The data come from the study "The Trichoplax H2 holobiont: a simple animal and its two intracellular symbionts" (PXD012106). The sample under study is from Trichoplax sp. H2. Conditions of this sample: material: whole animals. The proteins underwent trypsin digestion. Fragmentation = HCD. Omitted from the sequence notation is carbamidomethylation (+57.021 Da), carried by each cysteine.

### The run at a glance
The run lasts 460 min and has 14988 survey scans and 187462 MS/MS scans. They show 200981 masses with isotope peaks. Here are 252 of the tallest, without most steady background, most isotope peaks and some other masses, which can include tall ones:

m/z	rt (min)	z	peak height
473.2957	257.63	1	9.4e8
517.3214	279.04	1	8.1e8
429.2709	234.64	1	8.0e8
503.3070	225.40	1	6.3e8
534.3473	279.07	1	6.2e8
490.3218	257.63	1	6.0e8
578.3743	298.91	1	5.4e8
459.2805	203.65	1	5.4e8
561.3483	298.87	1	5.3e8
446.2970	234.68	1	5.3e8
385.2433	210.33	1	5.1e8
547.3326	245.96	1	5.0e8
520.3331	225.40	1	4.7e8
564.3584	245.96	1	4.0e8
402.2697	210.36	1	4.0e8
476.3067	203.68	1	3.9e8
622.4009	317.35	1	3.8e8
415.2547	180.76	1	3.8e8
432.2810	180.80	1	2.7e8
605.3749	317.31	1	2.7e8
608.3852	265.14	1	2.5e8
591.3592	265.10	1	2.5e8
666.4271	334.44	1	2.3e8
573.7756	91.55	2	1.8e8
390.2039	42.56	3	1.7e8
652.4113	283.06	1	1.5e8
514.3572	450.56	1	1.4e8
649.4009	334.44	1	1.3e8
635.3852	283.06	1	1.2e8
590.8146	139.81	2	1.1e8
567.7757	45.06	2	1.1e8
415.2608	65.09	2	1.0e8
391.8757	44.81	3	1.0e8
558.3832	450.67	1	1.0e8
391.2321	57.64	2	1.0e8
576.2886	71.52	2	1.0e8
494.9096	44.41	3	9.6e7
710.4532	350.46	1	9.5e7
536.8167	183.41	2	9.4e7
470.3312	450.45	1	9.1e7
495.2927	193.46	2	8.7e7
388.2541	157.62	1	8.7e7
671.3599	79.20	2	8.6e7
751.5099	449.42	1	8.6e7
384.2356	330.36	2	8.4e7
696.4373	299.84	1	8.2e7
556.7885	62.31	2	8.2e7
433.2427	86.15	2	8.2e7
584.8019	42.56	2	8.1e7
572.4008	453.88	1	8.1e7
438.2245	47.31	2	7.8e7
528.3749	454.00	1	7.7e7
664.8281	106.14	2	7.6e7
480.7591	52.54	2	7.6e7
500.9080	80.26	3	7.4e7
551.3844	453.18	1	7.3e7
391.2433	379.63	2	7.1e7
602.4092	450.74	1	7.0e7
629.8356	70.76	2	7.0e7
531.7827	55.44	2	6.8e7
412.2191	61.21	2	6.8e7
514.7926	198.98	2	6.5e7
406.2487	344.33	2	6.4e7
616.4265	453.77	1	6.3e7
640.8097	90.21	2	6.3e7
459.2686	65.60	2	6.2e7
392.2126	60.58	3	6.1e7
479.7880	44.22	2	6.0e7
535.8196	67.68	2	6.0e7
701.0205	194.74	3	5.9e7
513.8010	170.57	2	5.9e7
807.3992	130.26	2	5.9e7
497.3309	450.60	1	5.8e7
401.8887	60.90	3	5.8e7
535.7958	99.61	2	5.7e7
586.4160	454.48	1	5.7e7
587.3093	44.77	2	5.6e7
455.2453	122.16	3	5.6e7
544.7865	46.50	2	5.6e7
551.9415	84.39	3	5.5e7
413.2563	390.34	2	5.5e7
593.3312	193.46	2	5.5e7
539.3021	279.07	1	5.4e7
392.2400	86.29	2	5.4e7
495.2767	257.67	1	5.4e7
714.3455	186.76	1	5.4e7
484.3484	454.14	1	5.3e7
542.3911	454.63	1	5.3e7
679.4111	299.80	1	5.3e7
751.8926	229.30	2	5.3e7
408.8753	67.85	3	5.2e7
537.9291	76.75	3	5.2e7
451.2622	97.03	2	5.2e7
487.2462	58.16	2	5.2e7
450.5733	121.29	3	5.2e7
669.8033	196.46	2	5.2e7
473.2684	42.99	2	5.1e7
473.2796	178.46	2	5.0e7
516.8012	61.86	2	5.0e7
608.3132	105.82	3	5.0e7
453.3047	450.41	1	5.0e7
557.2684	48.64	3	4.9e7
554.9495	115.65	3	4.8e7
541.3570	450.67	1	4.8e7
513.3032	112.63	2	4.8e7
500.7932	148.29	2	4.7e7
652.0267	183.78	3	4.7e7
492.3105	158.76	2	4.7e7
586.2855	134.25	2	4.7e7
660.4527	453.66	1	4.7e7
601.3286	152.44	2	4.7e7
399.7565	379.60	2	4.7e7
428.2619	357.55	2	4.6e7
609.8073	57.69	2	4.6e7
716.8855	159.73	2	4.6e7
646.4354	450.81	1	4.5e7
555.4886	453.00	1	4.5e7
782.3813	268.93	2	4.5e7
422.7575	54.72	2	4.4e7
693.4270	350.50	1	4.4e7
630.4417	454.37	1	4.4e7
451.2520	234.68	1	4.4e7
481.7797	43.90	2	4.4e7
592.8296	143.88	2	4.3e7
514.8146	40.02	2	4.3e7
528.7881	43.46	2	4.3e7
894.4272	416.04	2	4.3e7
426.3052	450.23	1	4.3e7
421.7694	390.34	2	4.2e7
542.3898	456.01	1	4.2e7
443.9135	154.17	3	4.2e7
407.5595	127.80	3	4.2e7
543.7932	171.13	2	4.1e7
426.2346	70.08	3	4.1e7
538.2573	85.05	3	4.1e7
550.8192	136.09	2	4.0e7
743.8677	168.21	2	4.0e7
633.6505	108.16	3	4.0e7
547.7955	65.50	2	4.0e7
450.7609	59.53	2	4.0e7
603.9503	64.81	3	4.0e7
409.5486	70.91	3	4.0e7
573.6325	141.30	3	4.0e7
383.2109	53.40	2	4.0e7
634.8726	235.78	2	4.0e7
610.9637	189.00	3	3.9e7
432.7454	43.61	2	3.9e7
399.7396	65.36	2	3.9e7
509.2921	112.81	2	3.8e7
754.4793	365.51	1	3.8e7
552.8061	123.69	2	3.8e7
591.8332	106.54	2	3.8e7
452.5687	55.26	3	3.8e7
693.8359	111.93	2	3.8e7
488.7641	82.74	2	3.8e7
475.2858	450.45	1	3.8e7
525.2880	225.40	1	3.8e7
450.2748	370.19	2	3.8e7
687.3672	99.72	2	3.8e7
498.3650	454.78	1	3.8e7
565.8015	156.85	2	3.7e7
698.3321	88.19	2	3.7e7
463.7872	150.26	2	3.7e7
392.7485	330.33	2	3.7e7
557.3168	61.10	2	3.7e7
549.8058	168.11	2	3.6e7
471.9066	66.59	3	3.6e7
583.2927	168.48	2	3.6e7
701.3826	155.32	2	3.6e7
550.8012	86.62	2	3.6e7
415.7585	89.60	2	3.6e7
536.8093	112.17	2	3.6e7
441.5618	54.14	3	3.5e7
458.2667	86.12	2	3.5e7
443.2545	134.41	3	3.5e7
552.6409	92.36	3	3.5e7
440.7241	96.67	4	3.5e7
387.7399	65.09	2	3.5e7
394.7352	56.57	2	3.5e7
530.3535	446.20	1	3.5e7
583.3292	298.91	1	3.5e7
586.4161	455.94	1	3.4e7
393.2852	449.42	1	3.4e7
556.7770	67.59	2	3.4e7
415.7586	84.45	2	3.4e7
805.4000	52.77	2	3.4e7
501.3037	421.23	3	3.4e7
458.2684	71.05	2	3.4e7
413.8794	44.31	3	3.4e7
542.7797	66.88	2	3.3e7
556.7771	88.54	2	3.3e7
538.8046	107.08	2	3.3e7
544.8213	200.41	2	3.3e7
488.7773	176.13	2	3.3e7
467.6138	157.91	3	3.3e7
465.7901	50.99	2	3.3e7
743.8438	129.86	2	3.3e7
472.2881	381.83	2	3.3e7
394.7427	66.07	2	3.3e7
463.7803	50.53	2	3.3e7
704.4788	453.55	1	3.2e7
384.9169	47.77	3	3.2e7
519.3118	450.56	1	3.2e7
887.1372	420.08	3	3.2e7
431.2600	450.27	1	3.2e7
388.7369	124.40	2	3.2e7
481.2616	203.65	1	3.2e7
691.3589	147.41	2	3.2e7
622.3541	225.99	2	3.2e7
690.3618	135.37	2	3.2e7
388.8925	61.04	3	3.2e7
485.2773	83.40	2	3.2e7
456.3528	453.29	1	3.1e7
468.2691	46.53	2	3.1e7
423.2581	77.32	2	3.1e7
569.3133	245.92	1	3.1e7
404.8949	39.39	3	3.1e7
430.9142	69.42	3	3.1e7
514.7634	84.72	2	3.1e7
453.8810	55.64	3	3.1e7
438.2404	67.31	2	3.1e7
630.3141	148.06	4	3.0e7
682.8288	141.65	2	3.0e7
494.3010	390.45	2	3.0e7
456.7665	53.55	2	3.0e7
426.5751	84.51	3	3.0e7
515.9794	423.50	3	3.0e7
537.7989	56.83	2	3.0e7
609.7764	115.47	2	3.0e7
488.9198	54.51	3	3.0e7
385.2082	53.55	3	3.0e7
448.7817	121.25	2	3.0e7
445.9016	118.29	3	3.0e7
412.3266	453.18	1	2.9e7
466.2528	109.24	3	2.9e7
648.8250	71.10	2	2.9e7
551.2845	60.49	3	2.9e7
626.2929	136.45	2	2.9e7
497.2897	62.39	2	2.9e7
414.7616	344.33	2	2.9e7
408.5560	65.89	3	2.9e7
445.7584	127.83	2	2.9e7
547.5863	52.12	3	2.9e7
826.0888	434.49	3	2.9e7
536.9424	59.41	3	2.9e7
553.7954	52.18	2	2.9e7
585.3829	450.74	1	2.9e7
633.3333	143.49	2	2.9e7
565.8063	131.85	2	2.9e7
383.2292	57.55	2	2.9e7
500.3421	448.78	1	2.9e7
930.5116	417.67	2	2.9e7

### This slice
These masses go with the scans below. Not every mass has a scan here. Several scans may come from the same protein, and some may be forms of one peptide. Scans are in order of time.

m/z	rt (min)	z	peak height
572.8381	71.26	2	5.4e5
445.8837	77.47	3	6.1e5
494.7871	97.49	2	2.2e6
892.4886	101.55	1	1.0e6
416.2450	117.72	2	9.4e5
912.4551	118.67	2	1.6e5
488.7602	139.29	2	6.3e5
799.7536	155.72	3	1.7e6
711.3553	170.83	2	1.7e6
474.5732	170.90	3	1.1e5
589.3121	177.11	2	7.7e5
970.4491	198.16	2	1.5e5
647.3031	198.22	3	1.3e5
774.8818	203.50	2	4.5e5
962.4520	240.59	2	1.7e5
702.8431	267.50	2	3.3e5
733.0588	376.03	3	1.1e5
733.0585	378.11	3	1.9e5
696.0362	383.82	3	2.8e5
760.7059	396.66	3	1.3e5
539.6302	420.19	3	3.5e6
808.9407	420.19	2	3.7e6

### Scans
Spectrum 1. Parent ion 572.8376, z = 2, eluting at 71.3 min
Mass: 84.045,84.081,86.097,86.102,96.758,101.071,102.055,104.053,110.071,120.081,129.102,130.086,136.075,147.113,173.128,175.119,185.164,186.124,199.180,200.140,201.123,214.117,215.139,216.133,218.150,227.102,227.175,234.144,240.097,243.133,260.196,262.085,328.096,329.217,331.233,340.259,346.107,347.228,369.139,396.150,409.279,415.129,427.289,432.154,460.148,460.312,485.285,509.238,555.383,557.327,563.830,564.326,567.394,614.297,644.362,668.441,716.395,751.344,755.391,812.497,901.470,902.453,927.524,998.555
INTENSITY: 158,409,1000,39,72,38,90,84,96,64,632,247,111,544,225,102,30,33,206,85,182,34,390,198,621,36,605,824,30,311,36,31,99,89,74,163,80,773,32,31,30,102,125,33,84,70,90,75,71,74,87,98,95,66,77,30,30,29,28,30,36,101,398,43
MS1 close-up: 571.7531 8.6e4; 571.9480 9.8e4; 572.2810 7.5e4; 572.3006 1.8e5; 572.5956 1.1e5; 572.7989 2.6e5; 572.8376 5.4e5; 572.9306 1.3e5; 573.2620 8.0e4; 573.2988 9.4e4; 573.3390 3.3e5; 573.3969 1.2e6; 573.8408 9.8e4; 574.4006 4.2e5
Rank 1: RIIALTGSDAK, 0.99
Fragment matches: immonium K-NH3 84.081 | immonium L/I 86.097 | y1-H2O 129.102 | y1-NH3 130.086 | y1 147.113 | y2-H2O 200.140 | y2-NH3 201.123 | y2 218.150 | prec-H2O++ 563.830 | prec-NH3++ 564.326 | b5 567.394 | b6 668.441 | b8 812.497 | b9 927.524 | b10 998.555

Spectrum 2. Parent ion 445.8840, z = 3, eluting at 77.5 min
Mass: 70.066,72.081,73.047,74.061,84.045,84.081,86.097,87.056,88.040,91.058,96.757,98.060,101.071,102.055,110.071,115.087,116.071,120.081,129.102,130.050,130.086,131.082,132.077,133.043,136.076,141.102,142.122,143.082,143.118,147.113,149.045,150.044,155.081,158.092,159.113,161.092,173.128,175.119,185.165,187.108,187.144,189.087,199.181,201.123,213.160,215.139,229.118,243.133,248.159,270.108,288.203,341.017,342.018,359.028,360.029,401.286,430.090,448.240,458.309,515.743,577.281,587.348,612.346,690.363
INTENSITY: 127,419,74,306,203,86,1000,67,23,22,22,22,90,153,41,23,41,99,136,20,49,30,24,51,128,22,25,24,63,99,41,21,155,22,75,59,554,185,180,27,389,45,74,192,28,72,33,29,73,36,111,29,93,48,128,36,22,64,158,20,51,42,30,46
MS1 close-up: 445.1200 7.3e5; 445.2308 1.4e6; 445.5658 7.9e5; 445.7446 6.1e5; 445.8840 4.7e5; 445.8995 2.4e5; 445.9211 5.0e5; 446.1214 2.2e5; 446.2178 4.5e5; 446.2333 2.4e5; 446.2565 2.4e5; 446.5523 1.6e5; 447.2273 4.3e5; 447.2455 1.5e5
Rank 1: TSVEFCGGTHLK, 0.90
Fragment matches: immonium V 72.081 | y1++ 74.061 | immonium E-H2O 84.045 | immonium K-NH3 84.081 | immonium L/I 86.097 | immonium E 102.055 | immonium H 110.071 | immonium F 120.081 | y1-H2O 129.102 | y1-NH3 130.086 | immonium C(cam) 133.043 | y1 147.113 | a2 161.092 | b2 189.087 | y9-H2O++ 515.743 | y6 612.346

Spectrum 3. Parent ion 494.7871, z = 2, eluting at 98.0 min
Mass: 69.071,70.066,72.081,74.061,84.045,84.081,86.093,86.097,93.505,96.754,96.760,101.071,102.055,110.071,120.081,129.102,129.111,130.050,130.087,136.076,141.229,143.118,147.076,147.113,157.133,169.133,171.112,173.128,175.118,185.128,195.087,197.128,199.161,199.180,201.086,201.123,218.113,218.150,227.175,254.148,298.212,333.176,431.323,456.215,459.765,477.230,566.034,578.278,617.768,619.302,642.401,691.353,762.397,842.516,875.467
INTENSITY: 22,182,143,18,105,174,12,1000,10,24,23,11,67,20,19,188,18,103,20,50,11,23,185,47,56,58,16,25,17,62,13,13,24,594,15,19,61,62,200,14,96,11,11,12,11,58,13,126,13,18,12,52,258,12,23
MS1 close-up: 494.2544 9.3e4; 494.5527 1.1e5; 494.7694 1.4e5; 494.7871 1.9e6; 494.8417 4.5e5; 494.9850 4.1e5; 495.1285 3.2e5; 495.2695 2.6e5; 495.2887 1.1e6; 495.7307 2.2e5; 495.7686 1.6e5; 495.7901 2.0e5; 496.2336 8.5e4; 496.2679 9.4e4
Rank 1: IIALTGSDAK, 0.99
Fragment matches: immonium T 74.061 | immonium K-NH3 84.081 | immonium L/I 86.097 | y1-H2O 129.102 | y1-NH3 130.087 | y1 147.113 | int IA-CO 157.133 | int IA 185.128 | a2 199.180 | y2-NH3 201.123 | y2 218.150 | b2 227.175 | b3 298.212 | y3 333.176 | y5 477.230 | y6 578.278 | y8 762.397

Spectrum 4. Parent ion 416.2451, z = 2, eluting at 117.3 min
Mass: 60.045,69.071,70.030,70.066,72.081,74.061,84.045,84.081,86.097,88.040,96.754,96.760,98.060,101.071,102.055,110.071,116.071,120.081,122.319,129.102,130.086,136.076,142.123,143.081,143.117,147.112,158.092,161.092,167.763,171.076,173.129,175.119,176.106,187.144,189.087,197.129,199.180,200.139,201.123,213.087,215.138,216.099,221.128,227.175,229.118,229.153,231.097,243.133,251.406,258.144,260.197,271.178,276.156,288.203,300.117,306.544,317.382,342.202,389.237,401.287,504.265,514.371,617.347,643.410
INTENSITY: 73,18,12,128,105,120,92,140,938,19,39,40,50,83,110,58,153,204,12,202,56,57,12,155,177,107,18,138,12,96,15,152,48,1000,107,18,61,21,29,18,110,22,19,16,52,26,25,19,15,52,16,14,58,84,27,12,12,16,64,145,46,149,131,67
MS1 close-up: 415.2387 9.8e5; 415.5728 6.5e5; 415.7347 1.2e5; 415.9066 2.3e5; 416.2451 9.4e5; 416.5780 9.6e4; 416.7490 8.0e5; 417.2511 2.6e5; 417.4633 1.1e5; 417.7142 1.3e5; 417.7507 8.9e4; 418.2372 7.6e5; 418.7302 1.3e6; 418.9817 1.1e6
Rank 1: TIIDIEK, 0.99
Fragment matches: a1 74.061 | immonium E-H2O 84.045 | immonium K-NH3 84.081 | immonium L/I 86.097 | immonium D 88.040 | immonium E 102.055 | y1-H2O 129.102 | y1-NH3 130.086 | y1 147.112 | a2 187.144 | b2-H2O 197.129 | int II-CO 199.180 | int ID-CO 201.123 | b2 215.138 | int II 227.175 | int ID 229.118 | int IE 243.133 | y2-H2O 258.144 | y2 276.156 | int IID 342.202 | y3 389.237 | y4 504.265 | y5 617.347

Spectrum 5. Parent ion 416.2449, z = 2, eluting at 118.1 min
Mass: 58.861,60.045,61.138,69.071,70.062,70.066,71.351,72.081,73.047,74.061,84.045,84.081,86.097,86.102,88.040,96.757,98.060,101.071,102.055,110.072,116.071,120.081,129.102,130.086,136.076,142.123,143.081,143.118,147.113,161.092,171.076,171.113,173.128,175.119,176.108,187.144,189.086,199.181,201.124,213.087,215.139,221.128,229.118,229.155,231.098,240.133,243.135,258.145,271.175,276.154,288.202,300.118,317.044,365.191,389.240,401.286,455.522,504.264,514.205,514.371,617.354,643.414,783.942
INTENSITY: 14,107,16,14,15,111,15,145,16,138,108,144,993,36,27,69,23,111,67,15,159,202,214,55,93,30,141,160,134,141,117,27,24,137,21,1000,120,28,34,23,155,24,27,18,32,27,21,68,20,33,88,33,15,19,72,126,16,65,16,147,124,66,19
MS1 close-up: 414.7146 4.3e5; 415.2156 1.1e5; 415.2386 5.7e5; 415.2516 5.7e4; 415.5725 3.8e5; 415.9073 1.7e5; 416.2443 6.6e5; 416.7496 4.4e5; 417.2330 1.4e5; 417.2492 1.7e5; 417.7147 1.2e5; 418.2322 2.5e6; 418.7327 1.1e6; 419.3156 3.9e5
The same precursor as scan 4. Shared peaks include scan 4's b2, y1, y2, y3, y4 and y5.
Rank 1: TIIDIEK, 0.99
Fragment matches: a1 74.061 | immonium E-H2O 84.045 | immonium K-NH3 84.081 | immonium L/I 86.097 | immonium D 88.040 | immonium E 102.055 | y1-H2O 129.102 | y1-NH3 130.086 | y1 147.113 | a2 187.144 | int ID-CO 201.124 | b2 215.139 | int ID 229.118 | int IE 243.135 | y2-H2O 258.145 | y2 276.154 | y3 389.240 | y4 504.264 | y5 617.354

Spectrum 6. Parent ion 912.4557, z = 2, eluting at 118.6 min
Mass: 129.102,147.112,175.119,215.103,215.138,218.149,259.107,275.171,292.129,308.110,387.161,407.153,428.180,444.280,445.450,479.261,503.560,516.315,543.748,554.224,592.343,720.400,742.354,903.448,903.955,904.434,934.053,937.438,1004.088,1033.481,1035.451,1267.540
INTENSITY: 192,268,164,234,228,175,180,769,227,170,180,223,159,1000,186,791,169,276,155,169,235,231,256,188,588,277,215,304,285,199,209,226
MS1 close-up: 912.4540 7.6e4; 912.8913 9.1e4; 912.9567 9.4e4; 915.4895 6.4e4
Rank 1: not identified

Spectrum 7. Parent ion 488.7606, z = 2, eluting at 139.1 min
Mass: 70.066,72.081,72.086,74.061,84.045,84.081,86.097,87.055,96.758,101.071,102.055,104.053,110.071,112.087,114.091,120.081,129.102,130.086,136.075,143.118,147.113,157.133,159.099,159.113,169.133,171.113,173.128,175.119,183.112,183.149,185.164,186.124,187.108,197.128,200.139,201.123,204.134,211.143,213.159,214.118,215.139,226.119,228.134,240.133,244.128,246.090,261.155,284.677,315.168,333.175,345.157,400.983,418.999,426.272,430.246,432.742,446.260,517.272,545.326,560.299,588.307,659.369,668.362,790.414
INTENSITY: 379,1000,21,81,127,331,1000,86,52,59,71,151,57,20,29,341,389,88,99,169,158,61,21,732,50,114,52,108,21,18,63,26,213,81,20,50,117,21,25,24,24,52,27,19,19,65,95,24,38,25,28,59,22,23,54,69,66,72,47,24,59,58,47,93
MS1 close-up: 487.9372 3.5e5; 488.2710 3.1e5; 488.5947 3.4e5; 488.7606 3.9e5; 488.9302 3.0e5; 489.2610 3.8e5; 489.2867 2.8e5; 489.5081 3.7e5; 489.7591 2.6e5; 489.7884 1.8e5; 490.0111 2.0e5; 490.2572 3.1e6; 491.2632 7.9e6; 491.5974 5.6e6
Rank 1: SVMNVLEGK, 0.99
Fragment matches: immonium V 72.081 | immonium E-H2O 84.045 | immonium K-NH3 84.081 | immonium L/I 86.097 | immonium N 87.055 | immonium E 102.055 | immonium M 104.053 | y1-H2O 129.102 | y1-NH3 130.086 | y1 147.113 | a2 159.113 | int VL-CO 185.164 | y2-H2O 186.124 | b2 187.108 | y2 204.134 | int VL 213.159 | int NV 214.118 | int MN 246.090 | y3-H2O 315.168 | y3 333.175 | int VMN 345.157 | y4 446.260 | y5 545.326 | y6 659.369 | y7 790.414

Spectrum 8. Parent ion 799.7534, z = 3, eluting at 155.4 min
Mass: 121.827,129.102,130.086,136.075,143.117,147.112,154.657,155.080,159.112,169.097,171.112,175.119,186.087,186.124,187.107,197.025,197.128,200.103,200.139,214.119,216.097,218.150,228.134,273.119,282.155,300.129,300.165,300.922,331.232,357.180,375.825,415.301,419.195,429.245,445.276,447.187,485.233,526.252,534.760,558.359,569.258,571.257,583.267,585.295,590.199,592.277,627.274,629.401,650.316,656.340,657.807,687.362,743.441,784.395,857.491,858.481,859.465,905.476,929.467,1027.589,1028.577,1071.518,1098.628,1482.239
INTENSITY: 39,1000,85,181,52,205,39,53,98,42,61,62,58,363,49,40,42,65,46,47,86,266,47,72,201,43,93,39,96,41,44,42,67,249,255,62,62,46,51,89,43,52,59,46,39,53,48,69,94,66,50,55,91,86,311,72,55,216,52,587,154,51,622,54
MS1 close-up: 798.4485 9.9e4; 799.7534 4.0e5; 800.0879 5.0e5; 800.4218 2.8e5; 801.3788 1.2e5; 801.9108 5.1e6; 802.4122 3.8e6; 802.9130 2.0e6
Rank 1: GGGKPTSAQGSGTNVAGLNNALNLAK, 0.99
Fragment matches: y1-H2O 129.102 | y1-NH3 130.086 | int VA-CO 143.117 | y1 147.112 | int VA 171.112 | int QG 186.087 | int GK 186.124 | int AQ 200.103 | y2-H2O 200.139 | int NV 214.119 | int TN 216.097 | y2 218.150 | int LN 228.134 | int QGS 273.119 | b4-H2O 282.155 | int NNA 300.129 | b4 300.165 | y3 331.232 | y8++ 429.245 | y4 445.276 | int PTSAQ 485.233 | b13-H2O++ 534.760 | y5 558.359 | b7 585.295 | b14-NH3++ 592.277 | y6 629.401 | b15++ 650.316 | b8 656.340 | y7 743.441 | b9 784.395 | y8 857.491 | y10 1027.589 | y11 1098.628

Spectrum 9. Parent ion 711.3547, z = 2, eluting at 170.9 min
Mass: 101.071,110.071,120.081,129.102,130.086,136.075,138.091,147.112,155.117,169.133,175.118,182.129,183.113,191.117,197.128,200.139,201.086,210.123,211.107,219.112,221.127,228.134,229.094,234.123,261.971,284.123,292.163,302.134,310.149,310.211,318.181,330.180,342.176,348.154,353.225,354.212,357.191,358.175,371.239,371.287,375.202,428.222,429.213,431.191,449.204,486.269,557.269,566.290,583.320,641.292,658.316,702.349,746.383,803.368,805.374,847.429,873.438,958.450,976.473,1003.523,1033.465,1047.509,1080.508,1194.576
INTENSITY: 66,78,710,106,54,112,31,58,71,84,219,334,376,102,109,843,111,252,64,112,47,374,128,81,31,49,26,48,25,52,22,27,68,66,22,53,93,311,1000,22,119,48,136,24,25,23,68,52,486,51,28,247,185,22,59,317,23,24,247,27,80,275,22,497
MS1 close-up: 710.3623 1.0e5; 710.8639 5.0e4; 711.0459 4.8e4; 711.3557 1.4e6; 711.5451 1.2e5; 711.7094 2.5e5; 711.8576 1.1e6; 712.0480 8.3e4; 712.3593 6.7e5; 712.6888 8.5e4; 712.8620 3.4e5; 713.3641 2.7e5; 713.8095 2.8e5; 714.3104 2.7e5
Rank 1: QVFAETYPDPVR, 0.99
Fragment matches: a1 101.071 | immonium F 120.081 | immonium Y 136.075 | int PV-CO 169.133 | y1 175.118 | int FA-CO 191.117 | int PV 197.128 | a2 200.139 | int AE 201.086 | b2-H2O 210.123 | b2-NH3 211.107 | int FA 219.112 | b2 228.134 | int AET-H2O 284.123 | int AET 302.134 | int VFA 318.181 | int FAE 348.154 | y3-NH3 354.212 | b3-H2O 357.191 | b3-NH3 358.175 | y3 371.239 | b3 375.202 | b4-NH3 429.213 | int FAET 449.204 | y4 486.269 | b5-H2O 557.269 | y5-NH3 566.290 | y5 583.320 | b6-H2O 658.316 | prec-H2O++ 702.349 | y6 746.383 | y7 847.429 | y8 976.473 | b9-H2O 1033.465 | y9 1047.509 | y10 1194.576

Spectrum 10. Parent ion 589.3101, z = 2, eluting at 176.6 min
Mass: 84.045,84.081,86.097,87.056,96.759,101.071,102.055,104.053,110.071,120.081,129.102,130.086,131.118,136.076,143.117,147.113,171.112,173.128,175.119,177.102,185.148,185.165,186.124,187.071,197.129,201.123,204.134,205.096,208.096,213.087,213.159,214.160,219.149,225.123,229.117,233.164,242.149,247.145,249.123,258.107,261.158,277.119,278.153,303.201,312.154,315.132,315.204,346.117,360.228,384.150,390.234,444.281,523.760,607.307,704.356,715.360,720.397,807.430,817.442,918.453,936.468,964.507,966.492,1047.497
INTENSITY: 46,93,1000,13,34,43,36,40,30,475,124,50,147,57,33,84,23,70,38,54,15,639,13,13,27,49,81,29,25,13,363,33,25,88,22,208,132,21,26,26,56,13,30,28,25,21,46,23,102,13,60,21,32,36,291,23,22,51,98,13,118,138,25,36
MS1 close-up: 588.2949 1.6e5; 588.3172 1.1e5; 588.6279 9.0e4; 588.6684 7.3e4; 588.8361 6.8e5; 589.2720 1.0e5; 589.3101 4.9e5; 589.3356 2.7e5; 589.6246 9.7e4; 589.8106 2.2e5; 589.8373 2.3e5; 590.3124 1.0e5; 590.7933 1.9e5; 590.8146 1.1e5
Rank 1: LQESLSELMK, 0.99
Fragment matches: immonium E-H2O 84.045 | immonium K-NH3 84.081 | immonium L/I 86.097 | immonium Q 101.071 | immonium E 102.055 | immonium M 104.053 | y1-H2O 129.102 | y1-NH3 130.086 | y1 147.113 | b2-NH3 225.123 | b2 242.149 | y2 278.153 | y9-H2O++ 523.760 | y5 607.307 | y6 720.397 | y7 807.430 | y8-H2O 918.453 | y8 936.468 | y9-NH3 1047.497
Probably co-isolated: LVFLGEQSVGK (2+, m/z 588.84): y2 204.134 | b2 213.159 | y3 303.201 | b3 360.228 | y4 390.234 | y7 704.356 | y8 817.442 | y9 964.507

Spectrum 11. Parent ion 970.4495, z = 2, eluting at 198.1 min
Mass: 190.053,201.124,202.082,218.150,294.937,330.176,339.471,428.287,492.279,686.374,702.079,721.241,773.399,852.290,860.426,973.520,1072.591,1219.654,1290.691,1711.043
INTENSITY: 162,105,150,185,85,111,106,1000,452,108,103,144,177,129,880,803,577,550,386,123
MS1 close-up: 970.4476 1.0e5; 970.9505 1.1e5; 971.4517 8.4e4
Rank 1: NSGDM(ox)EAFVISSEEPIAK, 0.99
Fragment matches: y2-NH3 201.124 | b2 202.082 | y2 218.150 | y4 428.287 | y6 686.374 | b7 721.241 | y7 773.399 | y8 860.426 | y9 973.520 | y10 1072.591 | y11 1219.654 | y12 1290.691

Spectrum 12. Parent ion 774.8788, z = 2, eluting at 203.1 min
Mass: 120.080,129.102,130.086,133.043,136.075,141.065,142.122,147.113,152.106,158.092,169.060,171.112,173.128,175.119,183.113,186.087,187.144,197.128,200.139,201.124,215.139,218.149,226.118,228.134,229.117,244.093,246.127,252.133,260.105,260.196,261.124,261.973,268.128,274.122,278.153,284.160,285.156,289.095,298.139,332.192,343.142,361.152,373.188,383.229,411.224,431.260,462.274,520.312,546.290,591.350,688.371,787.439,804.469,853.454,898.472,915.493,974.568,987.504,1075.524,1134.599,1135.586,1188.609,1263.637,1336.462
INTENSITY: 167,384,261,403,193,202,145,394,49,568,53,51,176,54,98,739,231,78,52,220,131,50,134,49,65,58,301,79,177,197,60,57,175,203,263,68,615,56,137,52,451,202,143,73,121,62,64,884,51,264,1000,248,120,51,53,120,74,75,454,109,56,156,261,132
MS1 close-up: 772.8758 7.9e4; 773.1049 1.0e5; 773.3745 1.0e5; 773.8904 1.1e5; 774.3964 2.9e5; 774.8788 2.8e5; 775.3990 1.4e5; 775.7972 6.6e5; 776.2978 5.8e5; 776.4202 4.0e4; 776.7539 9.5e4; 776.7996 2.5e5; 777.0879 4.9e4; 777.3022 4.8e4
Rank 1: VTCLCQVPEAIMK, 0.90
Fragment matches: y1-H2O 129.102 | y1-NH3 130.086 | immonium C(cam) 133.043 | y1 147.113 | a2 173.128 | b2-H2O 183.113 | b2 201.124 | y2-NH3 261.124 | y2 278.153 | int PEA 298.139 | b3-H2O 343.142 | b3 361.152 | int PEAI 411.224 | y4 462.274 | y6 688.371 | y7 787.439 | y8-NH3 898.472 | y8 915.493 | y9 1075.524 | y10 1188.609
Probably co-isolated: NAVECGLNVAPYIK (2+, m/z 774.40): b2 186.087 | y2 260.196 | b3 285.156 | y4 520.312 | y5 591.350 | y9 974.568 | y10 1134.599 | y11 1263.637

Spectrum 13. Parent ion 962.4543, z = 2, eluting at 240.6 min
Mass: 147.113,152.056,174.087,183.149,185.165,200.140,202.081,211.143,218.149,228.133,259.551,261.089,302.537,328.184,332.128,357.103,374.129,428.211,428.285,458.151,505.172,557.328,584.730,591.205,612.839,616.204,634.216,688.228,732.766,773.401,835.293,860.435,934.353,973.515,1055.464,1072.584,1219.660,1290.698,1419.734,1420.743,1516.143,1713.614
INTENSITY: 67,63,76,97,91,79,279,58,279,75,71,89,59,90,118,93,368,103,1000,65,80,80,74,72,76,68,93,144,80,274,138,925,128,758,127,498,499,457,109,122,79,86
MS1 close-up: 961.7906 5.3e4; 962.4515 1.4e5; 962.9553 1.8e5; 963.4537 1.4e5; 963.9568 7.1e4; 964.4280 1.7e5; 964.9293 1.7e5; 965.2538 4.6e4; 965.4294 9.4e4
Compared with scan 11, the neutral mass is about 15.99 Da lighter. Shared peaks include that scan's y2, y4, y7, y8, y9, y10, y11 and y12.
Rank 1: NSGDMEAFVISSEEPIAK, 0.99
Fragment matches: y1 147.113 | a2 174.087 | int PI-CO 183.149 | y2-H2O 200.140 | b2 202.081 | int PI 211.143 | y2 218.149 | int ME 261.089 | int MEA 332.128 | b4-NH3 357.103 | b4 374.129 | y4 428.285 | b5 505.172 | y5 557.328 | b6-H2O 616.204 | b6 634.216 | b7-NH3 688.228 | y7 773.401 | b8-NH3 835.293 | y8 860.435 | b9-NH3 934.353 | y9 973.515 | y10 1072.584 | y11 1219.660 | y12 1290.698 | y13 1419.734 | y13 isotope 1420.743

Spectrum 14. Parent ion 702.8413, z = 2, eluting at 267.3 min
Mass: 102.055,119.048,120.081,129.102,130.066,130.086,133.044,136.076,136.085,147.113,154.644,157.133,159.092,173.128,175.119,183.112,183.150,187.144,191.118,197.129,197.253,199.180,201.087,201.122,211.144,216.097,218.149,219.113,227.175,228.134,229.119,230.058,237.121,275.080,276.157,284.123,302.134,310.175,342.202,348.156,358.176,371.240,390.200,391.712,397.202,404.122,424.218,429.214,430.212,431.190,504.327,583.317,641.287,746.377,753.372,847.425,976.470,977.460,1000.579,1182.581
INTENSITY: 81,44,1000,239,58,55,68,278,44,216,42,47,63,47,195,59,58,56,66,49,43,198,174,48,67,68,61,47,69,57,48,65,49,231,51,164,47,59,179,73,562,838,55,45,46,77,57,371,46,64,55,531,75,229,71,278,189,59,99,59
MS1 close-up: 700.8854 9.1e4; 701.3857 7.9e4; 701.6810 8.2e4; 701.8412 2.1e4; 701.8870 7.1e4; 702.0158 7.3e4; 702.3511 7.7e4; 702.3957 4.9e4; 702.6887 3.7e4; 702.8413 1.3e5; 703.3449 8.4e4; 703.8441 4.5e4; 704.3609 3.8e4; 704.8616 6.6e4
Relative to scan 9, this peptide measures about 17.03 Da lighter. The peaks in common include that scan's y1, y3, y5, y6, y7 and y8. Shifted by that mass: that scan's b3 to 358.176.
Rank 1: (pyro)-QVFAETYPDPVR, 0.99
Fragment matches: immonium E 102.055 | immonium F 120.081 | immonium Y 136.076 | y1 175.119 | a2 183.112 | int FA-CO 191.118 | int PV 197.129 | int AE 201.087 | int FA 219.113 | int AET-H2O 284.123 | int AET 302.134 | int FAE 348.156 | b3 358.176 | y3 371.240 | y7++ 424.218 | b4 429.214 | y5 583.317 | b6-H2O 641.287 | y6 746.377 | y7 847.425 | y8 976.470

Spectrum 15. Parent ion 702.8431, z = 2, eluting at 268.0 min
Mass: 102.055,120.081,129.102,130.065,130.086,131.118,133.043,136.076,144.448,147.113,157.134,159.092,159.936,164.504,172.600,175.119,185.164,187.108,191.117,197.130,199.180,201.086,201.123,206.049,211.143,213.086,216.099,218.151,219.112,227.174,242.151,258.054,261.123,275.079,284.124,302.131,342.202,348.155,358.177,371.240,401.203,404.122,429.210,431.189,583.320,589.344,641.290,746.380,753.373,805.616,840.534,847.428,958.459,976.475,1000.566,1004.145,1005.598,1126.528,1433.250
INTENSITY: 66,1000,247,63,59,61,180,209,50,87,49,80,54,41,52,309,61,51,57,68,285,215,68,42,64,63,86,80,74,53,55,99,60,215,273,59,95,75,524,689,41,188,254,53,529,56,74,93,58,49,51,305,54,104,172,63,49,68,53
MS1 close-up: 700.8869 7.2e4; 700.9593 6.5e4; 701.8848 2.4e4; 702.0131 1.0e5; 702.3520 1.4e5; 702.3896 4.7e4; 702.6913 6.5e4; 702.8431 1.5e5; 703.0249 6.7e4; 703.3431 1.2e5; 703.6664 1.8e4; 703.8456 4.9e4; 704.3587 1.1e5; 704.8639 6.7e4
Same precursor as scan 14. Recurring here: scan 14's b3, b4, y1, y3, y5, y6, y7 and y8.
Rank 1: (pyro)-QVFAETYPDPVR, 0.99
Fragment matches: immonium E 102.055 | immonium F 120.081 | immonium Y 136.076 | y1 175.119 | int FA-CO 191.117 | int PV 197.130 | int AE 201.086 | int PD 213.086 | int FA 219.112 | int YP 261.123 | int FAE 348.155 | b3 358.177 | y3 371.240 | b4 429.210 | y5 583.320 | b6-H2O 641.290 | y6 746.380 | y7 847.428 | y8-H2O 958.459 | y8 976.475

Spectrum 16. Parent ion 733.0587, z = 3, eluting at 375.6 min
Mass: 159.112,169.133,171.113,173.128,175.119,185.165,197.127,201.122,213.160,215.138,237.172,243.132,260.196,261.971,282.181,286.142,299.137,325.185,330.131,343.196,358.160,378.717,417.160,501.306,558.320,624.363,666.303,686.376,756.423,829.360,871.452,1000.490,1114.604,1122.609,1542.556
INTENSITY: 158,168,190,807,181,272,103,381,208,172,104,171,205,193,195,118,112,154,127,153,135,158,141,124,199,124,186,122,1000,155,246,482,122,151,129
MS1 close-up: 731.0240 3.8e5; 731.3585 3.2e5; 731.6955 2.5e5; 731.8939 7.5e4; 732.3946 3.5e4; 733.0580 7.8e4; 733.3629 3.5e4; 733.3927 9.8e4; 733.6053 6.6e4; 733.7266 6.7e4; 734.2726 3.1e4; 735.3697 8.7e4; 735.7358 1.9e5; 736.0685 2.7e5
Rank 1: IVSVGVSVDDLLEDPTGPSGLK, 0.90
Fragment matches: y3++ 159.112 | int GL 171.113 | a2 185.165 | b2 213.160 | int LE-CO 215.138 | int LE 243.132 | y2 260.196 | b3-H2O 282.181 | int GPSG 299.137 | int VDD 330.131 | int VSVG 343.196 | int LED 358.160 | y8++ 378.717 | int SVDD 417.160 | y5 501.306 | y6 558.320 | b7-H2O 624.363 | y8 756.423 | y9 871.452 | y10 1000.490

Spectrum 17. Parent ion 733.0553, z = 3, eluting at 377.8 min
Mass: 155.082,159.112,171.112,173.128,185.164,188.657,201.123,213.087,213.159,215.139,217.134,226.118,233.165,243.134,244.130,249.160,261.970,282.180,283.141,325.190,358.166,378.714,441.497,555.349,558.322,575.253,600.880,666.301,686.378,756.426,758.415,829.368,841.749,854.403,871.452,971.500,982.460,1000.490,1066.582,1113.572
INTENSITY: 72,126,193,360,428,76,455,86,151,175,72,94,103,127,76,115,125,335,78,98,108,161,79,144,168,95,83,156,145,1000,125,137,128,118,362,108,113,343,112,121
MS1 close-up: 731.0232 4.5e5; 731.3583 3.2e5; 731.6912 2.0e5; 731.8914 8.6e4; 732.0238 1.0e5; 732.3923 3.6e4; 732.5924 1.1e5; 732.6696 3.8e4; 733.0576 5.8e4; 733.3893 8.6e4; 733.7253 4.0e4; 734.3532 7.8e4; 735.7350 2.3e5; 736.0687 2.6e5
Same precursor as scan 16, but 2 min later. Recurring here: scan 16's b2, y3++, y6, y8, y8++, y9 and y10.
Rank 1: IVSVGVSVDDLLEDPTGPSGLK, 0.90
Fragment matches: int GP 155.082 | y3++ 159.112 | int GL 171.112 | a2 185.164 | int DP 213.087 | b2 213.159 | int LE-CO 215.139 | int SVG-H2O 226.118 | int LE 243.134 | int SVG 244.130 | b3-H2O 282.180 | y8++ 378.714 | b6 555.349 | y6 558.322 | y8 756.426 | y9 871.452 | b10 971.500 | y10 1000.490 | b11-H2O 1066.582 | y11 1113.572

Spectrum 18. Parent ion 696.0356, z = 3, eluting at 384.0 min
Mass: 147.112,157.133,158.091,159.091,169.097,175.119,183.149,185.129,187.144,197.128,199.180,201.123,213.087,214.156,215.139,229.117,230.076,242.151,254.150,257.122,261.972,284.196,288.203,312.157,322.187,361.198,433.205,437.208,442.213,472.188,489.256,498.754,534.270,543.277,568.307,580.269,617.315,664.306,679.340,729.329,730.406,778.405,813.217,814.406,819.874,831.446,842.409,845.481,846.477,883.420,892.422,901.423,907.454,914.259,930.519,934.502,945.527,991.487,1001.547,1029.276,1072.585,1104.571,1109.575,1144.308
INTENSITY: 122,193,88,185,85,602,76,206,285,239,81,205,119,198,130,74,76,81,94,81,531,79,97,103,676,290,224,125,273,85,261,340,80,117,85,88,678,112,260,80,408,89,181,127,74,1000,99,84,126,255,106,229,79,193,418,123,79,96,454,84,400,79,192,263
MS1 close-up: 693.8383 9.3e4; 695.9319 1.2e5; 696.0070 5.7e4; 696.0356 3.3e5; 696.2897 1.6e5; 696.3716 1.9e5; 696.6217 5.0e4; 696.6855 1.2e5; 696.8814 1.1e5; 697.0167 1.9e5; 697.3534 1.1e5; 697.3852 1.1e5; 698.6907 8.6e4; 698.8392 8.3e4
Rank 1: QITELNDSIAAVTLQQWR, 0.99
Fragment matches: int IA-CO 157.133 | y1-NH3 158.091 | immonium W 159.091 | y1 175.119 | int IA 185.129 | int IT-CO 187.144 | int IT-H2O 197.128 | int SI 201.123 | a2 214.156 | int IT 215.139 | int ND 230.076 | b2 242.151 | y2 361.198 | y3 489.256 | b5-NH3 568.307 | y4 617.315 | y5 730.406 | b7 814.406 | y6 831.446 | b8-H2O 883.420 | b8 901.423 | y7 930.519 | y8 1001.547 | y9 1072.585

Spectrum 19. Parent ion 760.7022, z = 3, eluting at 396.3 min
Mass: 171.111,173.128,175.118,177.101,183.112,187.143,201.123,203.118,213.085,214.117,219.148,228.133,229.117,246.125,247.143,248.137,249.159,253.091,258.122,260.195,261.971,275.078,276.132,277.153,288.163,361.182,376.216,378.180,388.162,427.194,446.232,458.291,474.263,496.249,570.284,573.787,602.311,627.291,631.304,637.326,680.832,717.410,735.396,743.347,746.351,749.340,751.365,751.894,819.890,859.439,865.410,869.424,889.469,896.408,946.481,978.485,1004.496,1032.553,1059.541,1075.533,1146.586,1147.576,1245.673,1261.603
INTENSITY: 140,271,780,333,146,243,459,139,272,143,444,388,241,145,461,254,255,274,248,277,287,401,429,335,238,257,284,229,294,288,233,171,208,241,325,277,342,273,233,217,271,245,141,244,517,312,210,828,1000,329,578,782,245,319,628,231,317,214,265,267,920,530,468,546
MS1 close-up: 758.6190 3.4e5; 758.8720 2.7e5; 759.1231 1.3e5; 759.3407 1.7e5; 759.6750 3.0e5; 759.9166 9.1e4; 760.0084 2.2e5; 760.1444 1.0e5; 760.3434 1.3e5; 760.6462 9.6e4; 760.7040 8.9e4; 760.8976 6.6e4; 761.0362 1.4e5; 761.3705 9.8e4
Rank 1: QFHSIAPNTAAMLFSVDSEGR as its M+2 isotope, 0.60
Fragment matches: y1 175.118 | a2 248.137 | b2-H2O 258.122 | b2 276.132 | y3 361.182 | y9-H2O++ 496.249 | y7 749.340 | y8 896.408 | b9-H2O 978.485

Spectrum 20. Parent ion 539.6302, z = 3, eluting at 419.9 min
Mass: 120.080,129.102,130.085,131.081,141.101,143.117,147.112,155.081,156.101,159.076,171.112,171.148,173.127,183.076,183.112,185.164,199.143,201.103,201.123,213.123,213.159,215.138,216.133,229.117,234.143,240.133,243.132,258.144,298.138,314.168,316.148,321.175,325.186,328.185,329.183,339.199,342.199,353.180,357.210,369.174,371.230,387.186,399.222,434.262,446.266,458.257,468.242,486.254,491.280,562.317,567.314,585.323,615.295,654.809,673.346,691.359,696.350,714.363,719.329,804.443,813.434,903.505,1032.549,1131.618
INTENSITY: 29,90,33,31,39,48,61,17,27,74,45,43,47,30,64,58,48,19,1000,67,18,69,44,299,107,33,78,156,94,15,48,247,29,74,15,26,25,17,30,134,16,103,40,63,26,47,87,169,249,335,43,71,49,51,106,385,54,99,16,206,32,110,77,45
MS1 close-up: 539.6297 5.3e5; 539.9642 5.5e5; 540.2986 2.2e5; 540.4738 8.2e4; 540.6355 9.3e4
Rank 1: DLSAVVEVLEAGLSSK, 0.99
Fragment matches: y1-H2O 129.102 | y1-NH3 130.085 | int SA-CO 131.081 | int AV-CO 143.117 | y1 147.112 | int SA 159.076 | int AV 171.112 | int VV-CO 171.148 | int VL-CO 185.164 | int VV 199.143 | a2 201.123 | int VL 213.159 | int LE-CO 215.138 | y2-H2O 216.133 | b2 229.117 | y2 234.143 | int SAV-H2O 240.133 | int LE 243.132 | int SAV 258.144 | b3-H2O 298.138 | int LEA 314.168 | b3 316.148 | y3 321.175 | int VVE 328.185 | int EVL 342.199 | int SAVV 357.210 | b4-H2O 369.174 | int LSAV 371.230 | b4 387.186 | int AVVE 399.222 | y4 434.262 | a5 458.257 | b5-H2O 468.242 | b5 486.254 | y5 491.280 | y6 562.317 | b6-H2O 567.314 | b6 585.323 | y7-H2O 673.346 | y7 691.359 | b7-H2O 696.350 | b7 714.363 | y8 804.443 | b8 813.434 | y9 903.505 | y10 1032.549 | y11 1131.618

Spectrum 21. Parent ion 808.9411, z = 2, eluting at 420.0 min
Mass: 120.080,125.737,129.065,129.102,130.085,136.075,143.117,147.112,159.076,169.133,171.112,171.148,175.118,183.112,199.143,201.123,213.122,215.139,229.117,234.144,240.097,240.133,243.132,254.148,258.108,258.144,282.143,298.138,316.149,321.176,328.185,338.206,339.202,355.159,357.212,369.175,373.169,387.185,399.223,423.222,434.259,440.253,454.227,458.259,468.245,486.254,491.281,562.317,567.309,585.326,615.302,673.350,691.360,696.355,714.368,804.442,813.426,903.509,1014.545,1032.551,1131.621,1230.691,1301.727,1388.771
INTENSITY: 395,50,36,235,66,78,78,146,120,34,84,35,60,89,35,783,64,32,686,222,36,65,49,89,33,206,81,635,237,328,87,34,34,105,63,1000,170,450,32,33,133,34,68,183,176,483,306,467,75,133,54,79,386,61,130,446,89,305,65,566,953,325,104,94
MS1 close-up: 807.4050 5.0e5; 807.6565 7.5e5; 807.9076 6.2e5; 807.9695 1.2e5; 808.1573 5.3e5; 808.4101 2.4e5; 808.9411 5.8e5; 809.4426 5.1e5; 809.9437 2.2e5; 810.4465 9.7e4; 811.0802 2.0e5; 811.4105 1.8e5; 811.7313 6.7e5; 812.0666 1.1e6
The same neutral mass as scan 20, in a different charge state and at about the same time. Recurring here: scan 20's y4, y5, y6, y7, y8, y9, y10 and y11.
Rank 1: DLSAVVEVLEAGLSSK, 0.99
Fragment matches: int AG 129.065 | y1-H2O 129.102 | y1-NH3 130.085 | int AV-CO 143.117 | y1 147.112 | int SA 159.076 | int AV 171.112 | int VV-CO 171.148 | int VV 199.143 | a2 201.123 | int LE-CO 215.139 | b2 229.117 | y2 234.144 | int EAG-H2O 240.097 | int SAV-H2O 240.133 | int LE 243.132 | int EAG 258.108 | int SAV 258.144 | b3-H2O 298.138 | b3 316.149 | y3 321.176 | int VVE 328.185 | int SAVV 357.212 | b4-H2O 369.175 | b4 387.185 | int AVVE 399.223 | y4 434.259 | a5 458.259 | b5-H2O 468.245 | b5 486.254 | y5 491.281 | y6 562.317 | b6-H2O 567.309 | b6 585.326 | y7-H2O 673.350 | y7 691.360 | b7-H2O 696.355 | b7 714.368 | y8 804.442 | b8 813.426 | y9 903.509 | y10-H2O 1014.545 | y10 1032.551 | y11 1131.621 | y12 1230.691 | y13 1301.727

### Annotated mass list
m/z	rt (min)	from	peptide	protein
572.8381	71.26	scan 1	RIIALTGSDAK	Alanine--tRNA ligase (B3RVT0)
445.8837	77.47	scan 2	TSVEFCGGTHLK	Alanine--tRNA ligase (B3RVT0)
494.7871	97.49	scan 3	IIALTGSDAK	Alanine--tRNA ligase (B3RVT0)
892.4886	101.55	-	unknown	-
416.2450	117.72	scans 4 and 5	TIIDIEK	Alanine--tRNA ligase (B3RVT0)
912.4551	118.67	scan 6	unknown	-
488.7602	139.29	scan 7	SVMNVLEGK	Alanine--tRNA ligase (B3RVT0)
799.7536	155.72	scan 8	GGGKPTSAQGSGTNVAGLNNALNLAK	Alanine--tRNA ligase (B3RVT0)
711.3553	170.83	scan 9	QVFAETYPDPVR	Alanine--tRNA ligase (B3RVT0)
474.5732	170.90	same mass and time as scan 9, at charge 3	QVFAETYPDPVR	Alanine--tRNA ligase (B3RVT0)
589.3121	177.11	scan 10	LQESLSELMK	Alanine--tRNA ligase (B3RVT0)
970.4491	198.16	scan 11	NSGDM(ox)EAFVISSEEPIAK	Alanine--tRNA ligase (B3RVT0)
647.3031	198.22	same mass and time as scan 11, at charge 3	NSGDM(ox)EAFVISSEEPIAK	Alanine--tRNA ligase (B3RVT0)
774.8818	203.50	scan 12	VTCLCQVPEAIMK	Alanine--tRNA ligase (B3RVT0)
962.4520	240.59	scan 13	NSGDMEAFVISSEEPIAK	Alanine--tRNA ligase (B3RVT0)
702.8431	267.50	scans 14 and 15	(pyro)-QVFAETYPDPVR	Alanine--tRNA ligase (B3RVT0)
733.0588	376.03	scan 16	IVSVGVSVDDLLEDPTGPSGLK	Alanine--tRNA ligase (B3RVT0)
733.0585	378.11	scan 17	IVSVGVSVDDLLEDPTGPSGLK	Alanine--tRNA ligase (B3RVT0)
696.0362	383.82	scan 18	QITELNDSIAAVTLQQWR	Alanine--tRNA ligase (B3RVT0)
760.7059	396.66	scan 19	QFHSIAPNTAAMLFSVDSEGR as its M+2 isotope (uncertain)	Alanine--tRNA ligase (B3RVT0), if the peptide is right
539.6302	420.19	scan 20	DLSAVVEVLEAGLSSK	Alanine--tRNA ligase (B3RVT0)
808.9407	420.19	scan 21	DLSAVVEVLEAGLSSK	Alanine--tRNA ligase (B3RVT0)

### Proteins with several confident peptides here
- Scans 1, 2, 3, 4, 5, 7, 8, 9, 10, 11, 12, 13, 14, 15, 16, 17, 18, 20 and 21: 13 peptides of Alanine--tRNA ligase (TRIADDRAFT_23916, B3RVT0, Trichoplax adhaerens). These scans cover residues 681-744, 748-758, 764-773, 788-805, 819-825, 848-863, 893-905 and 916-950 of its 959 residues. Scan 19 may belong here too.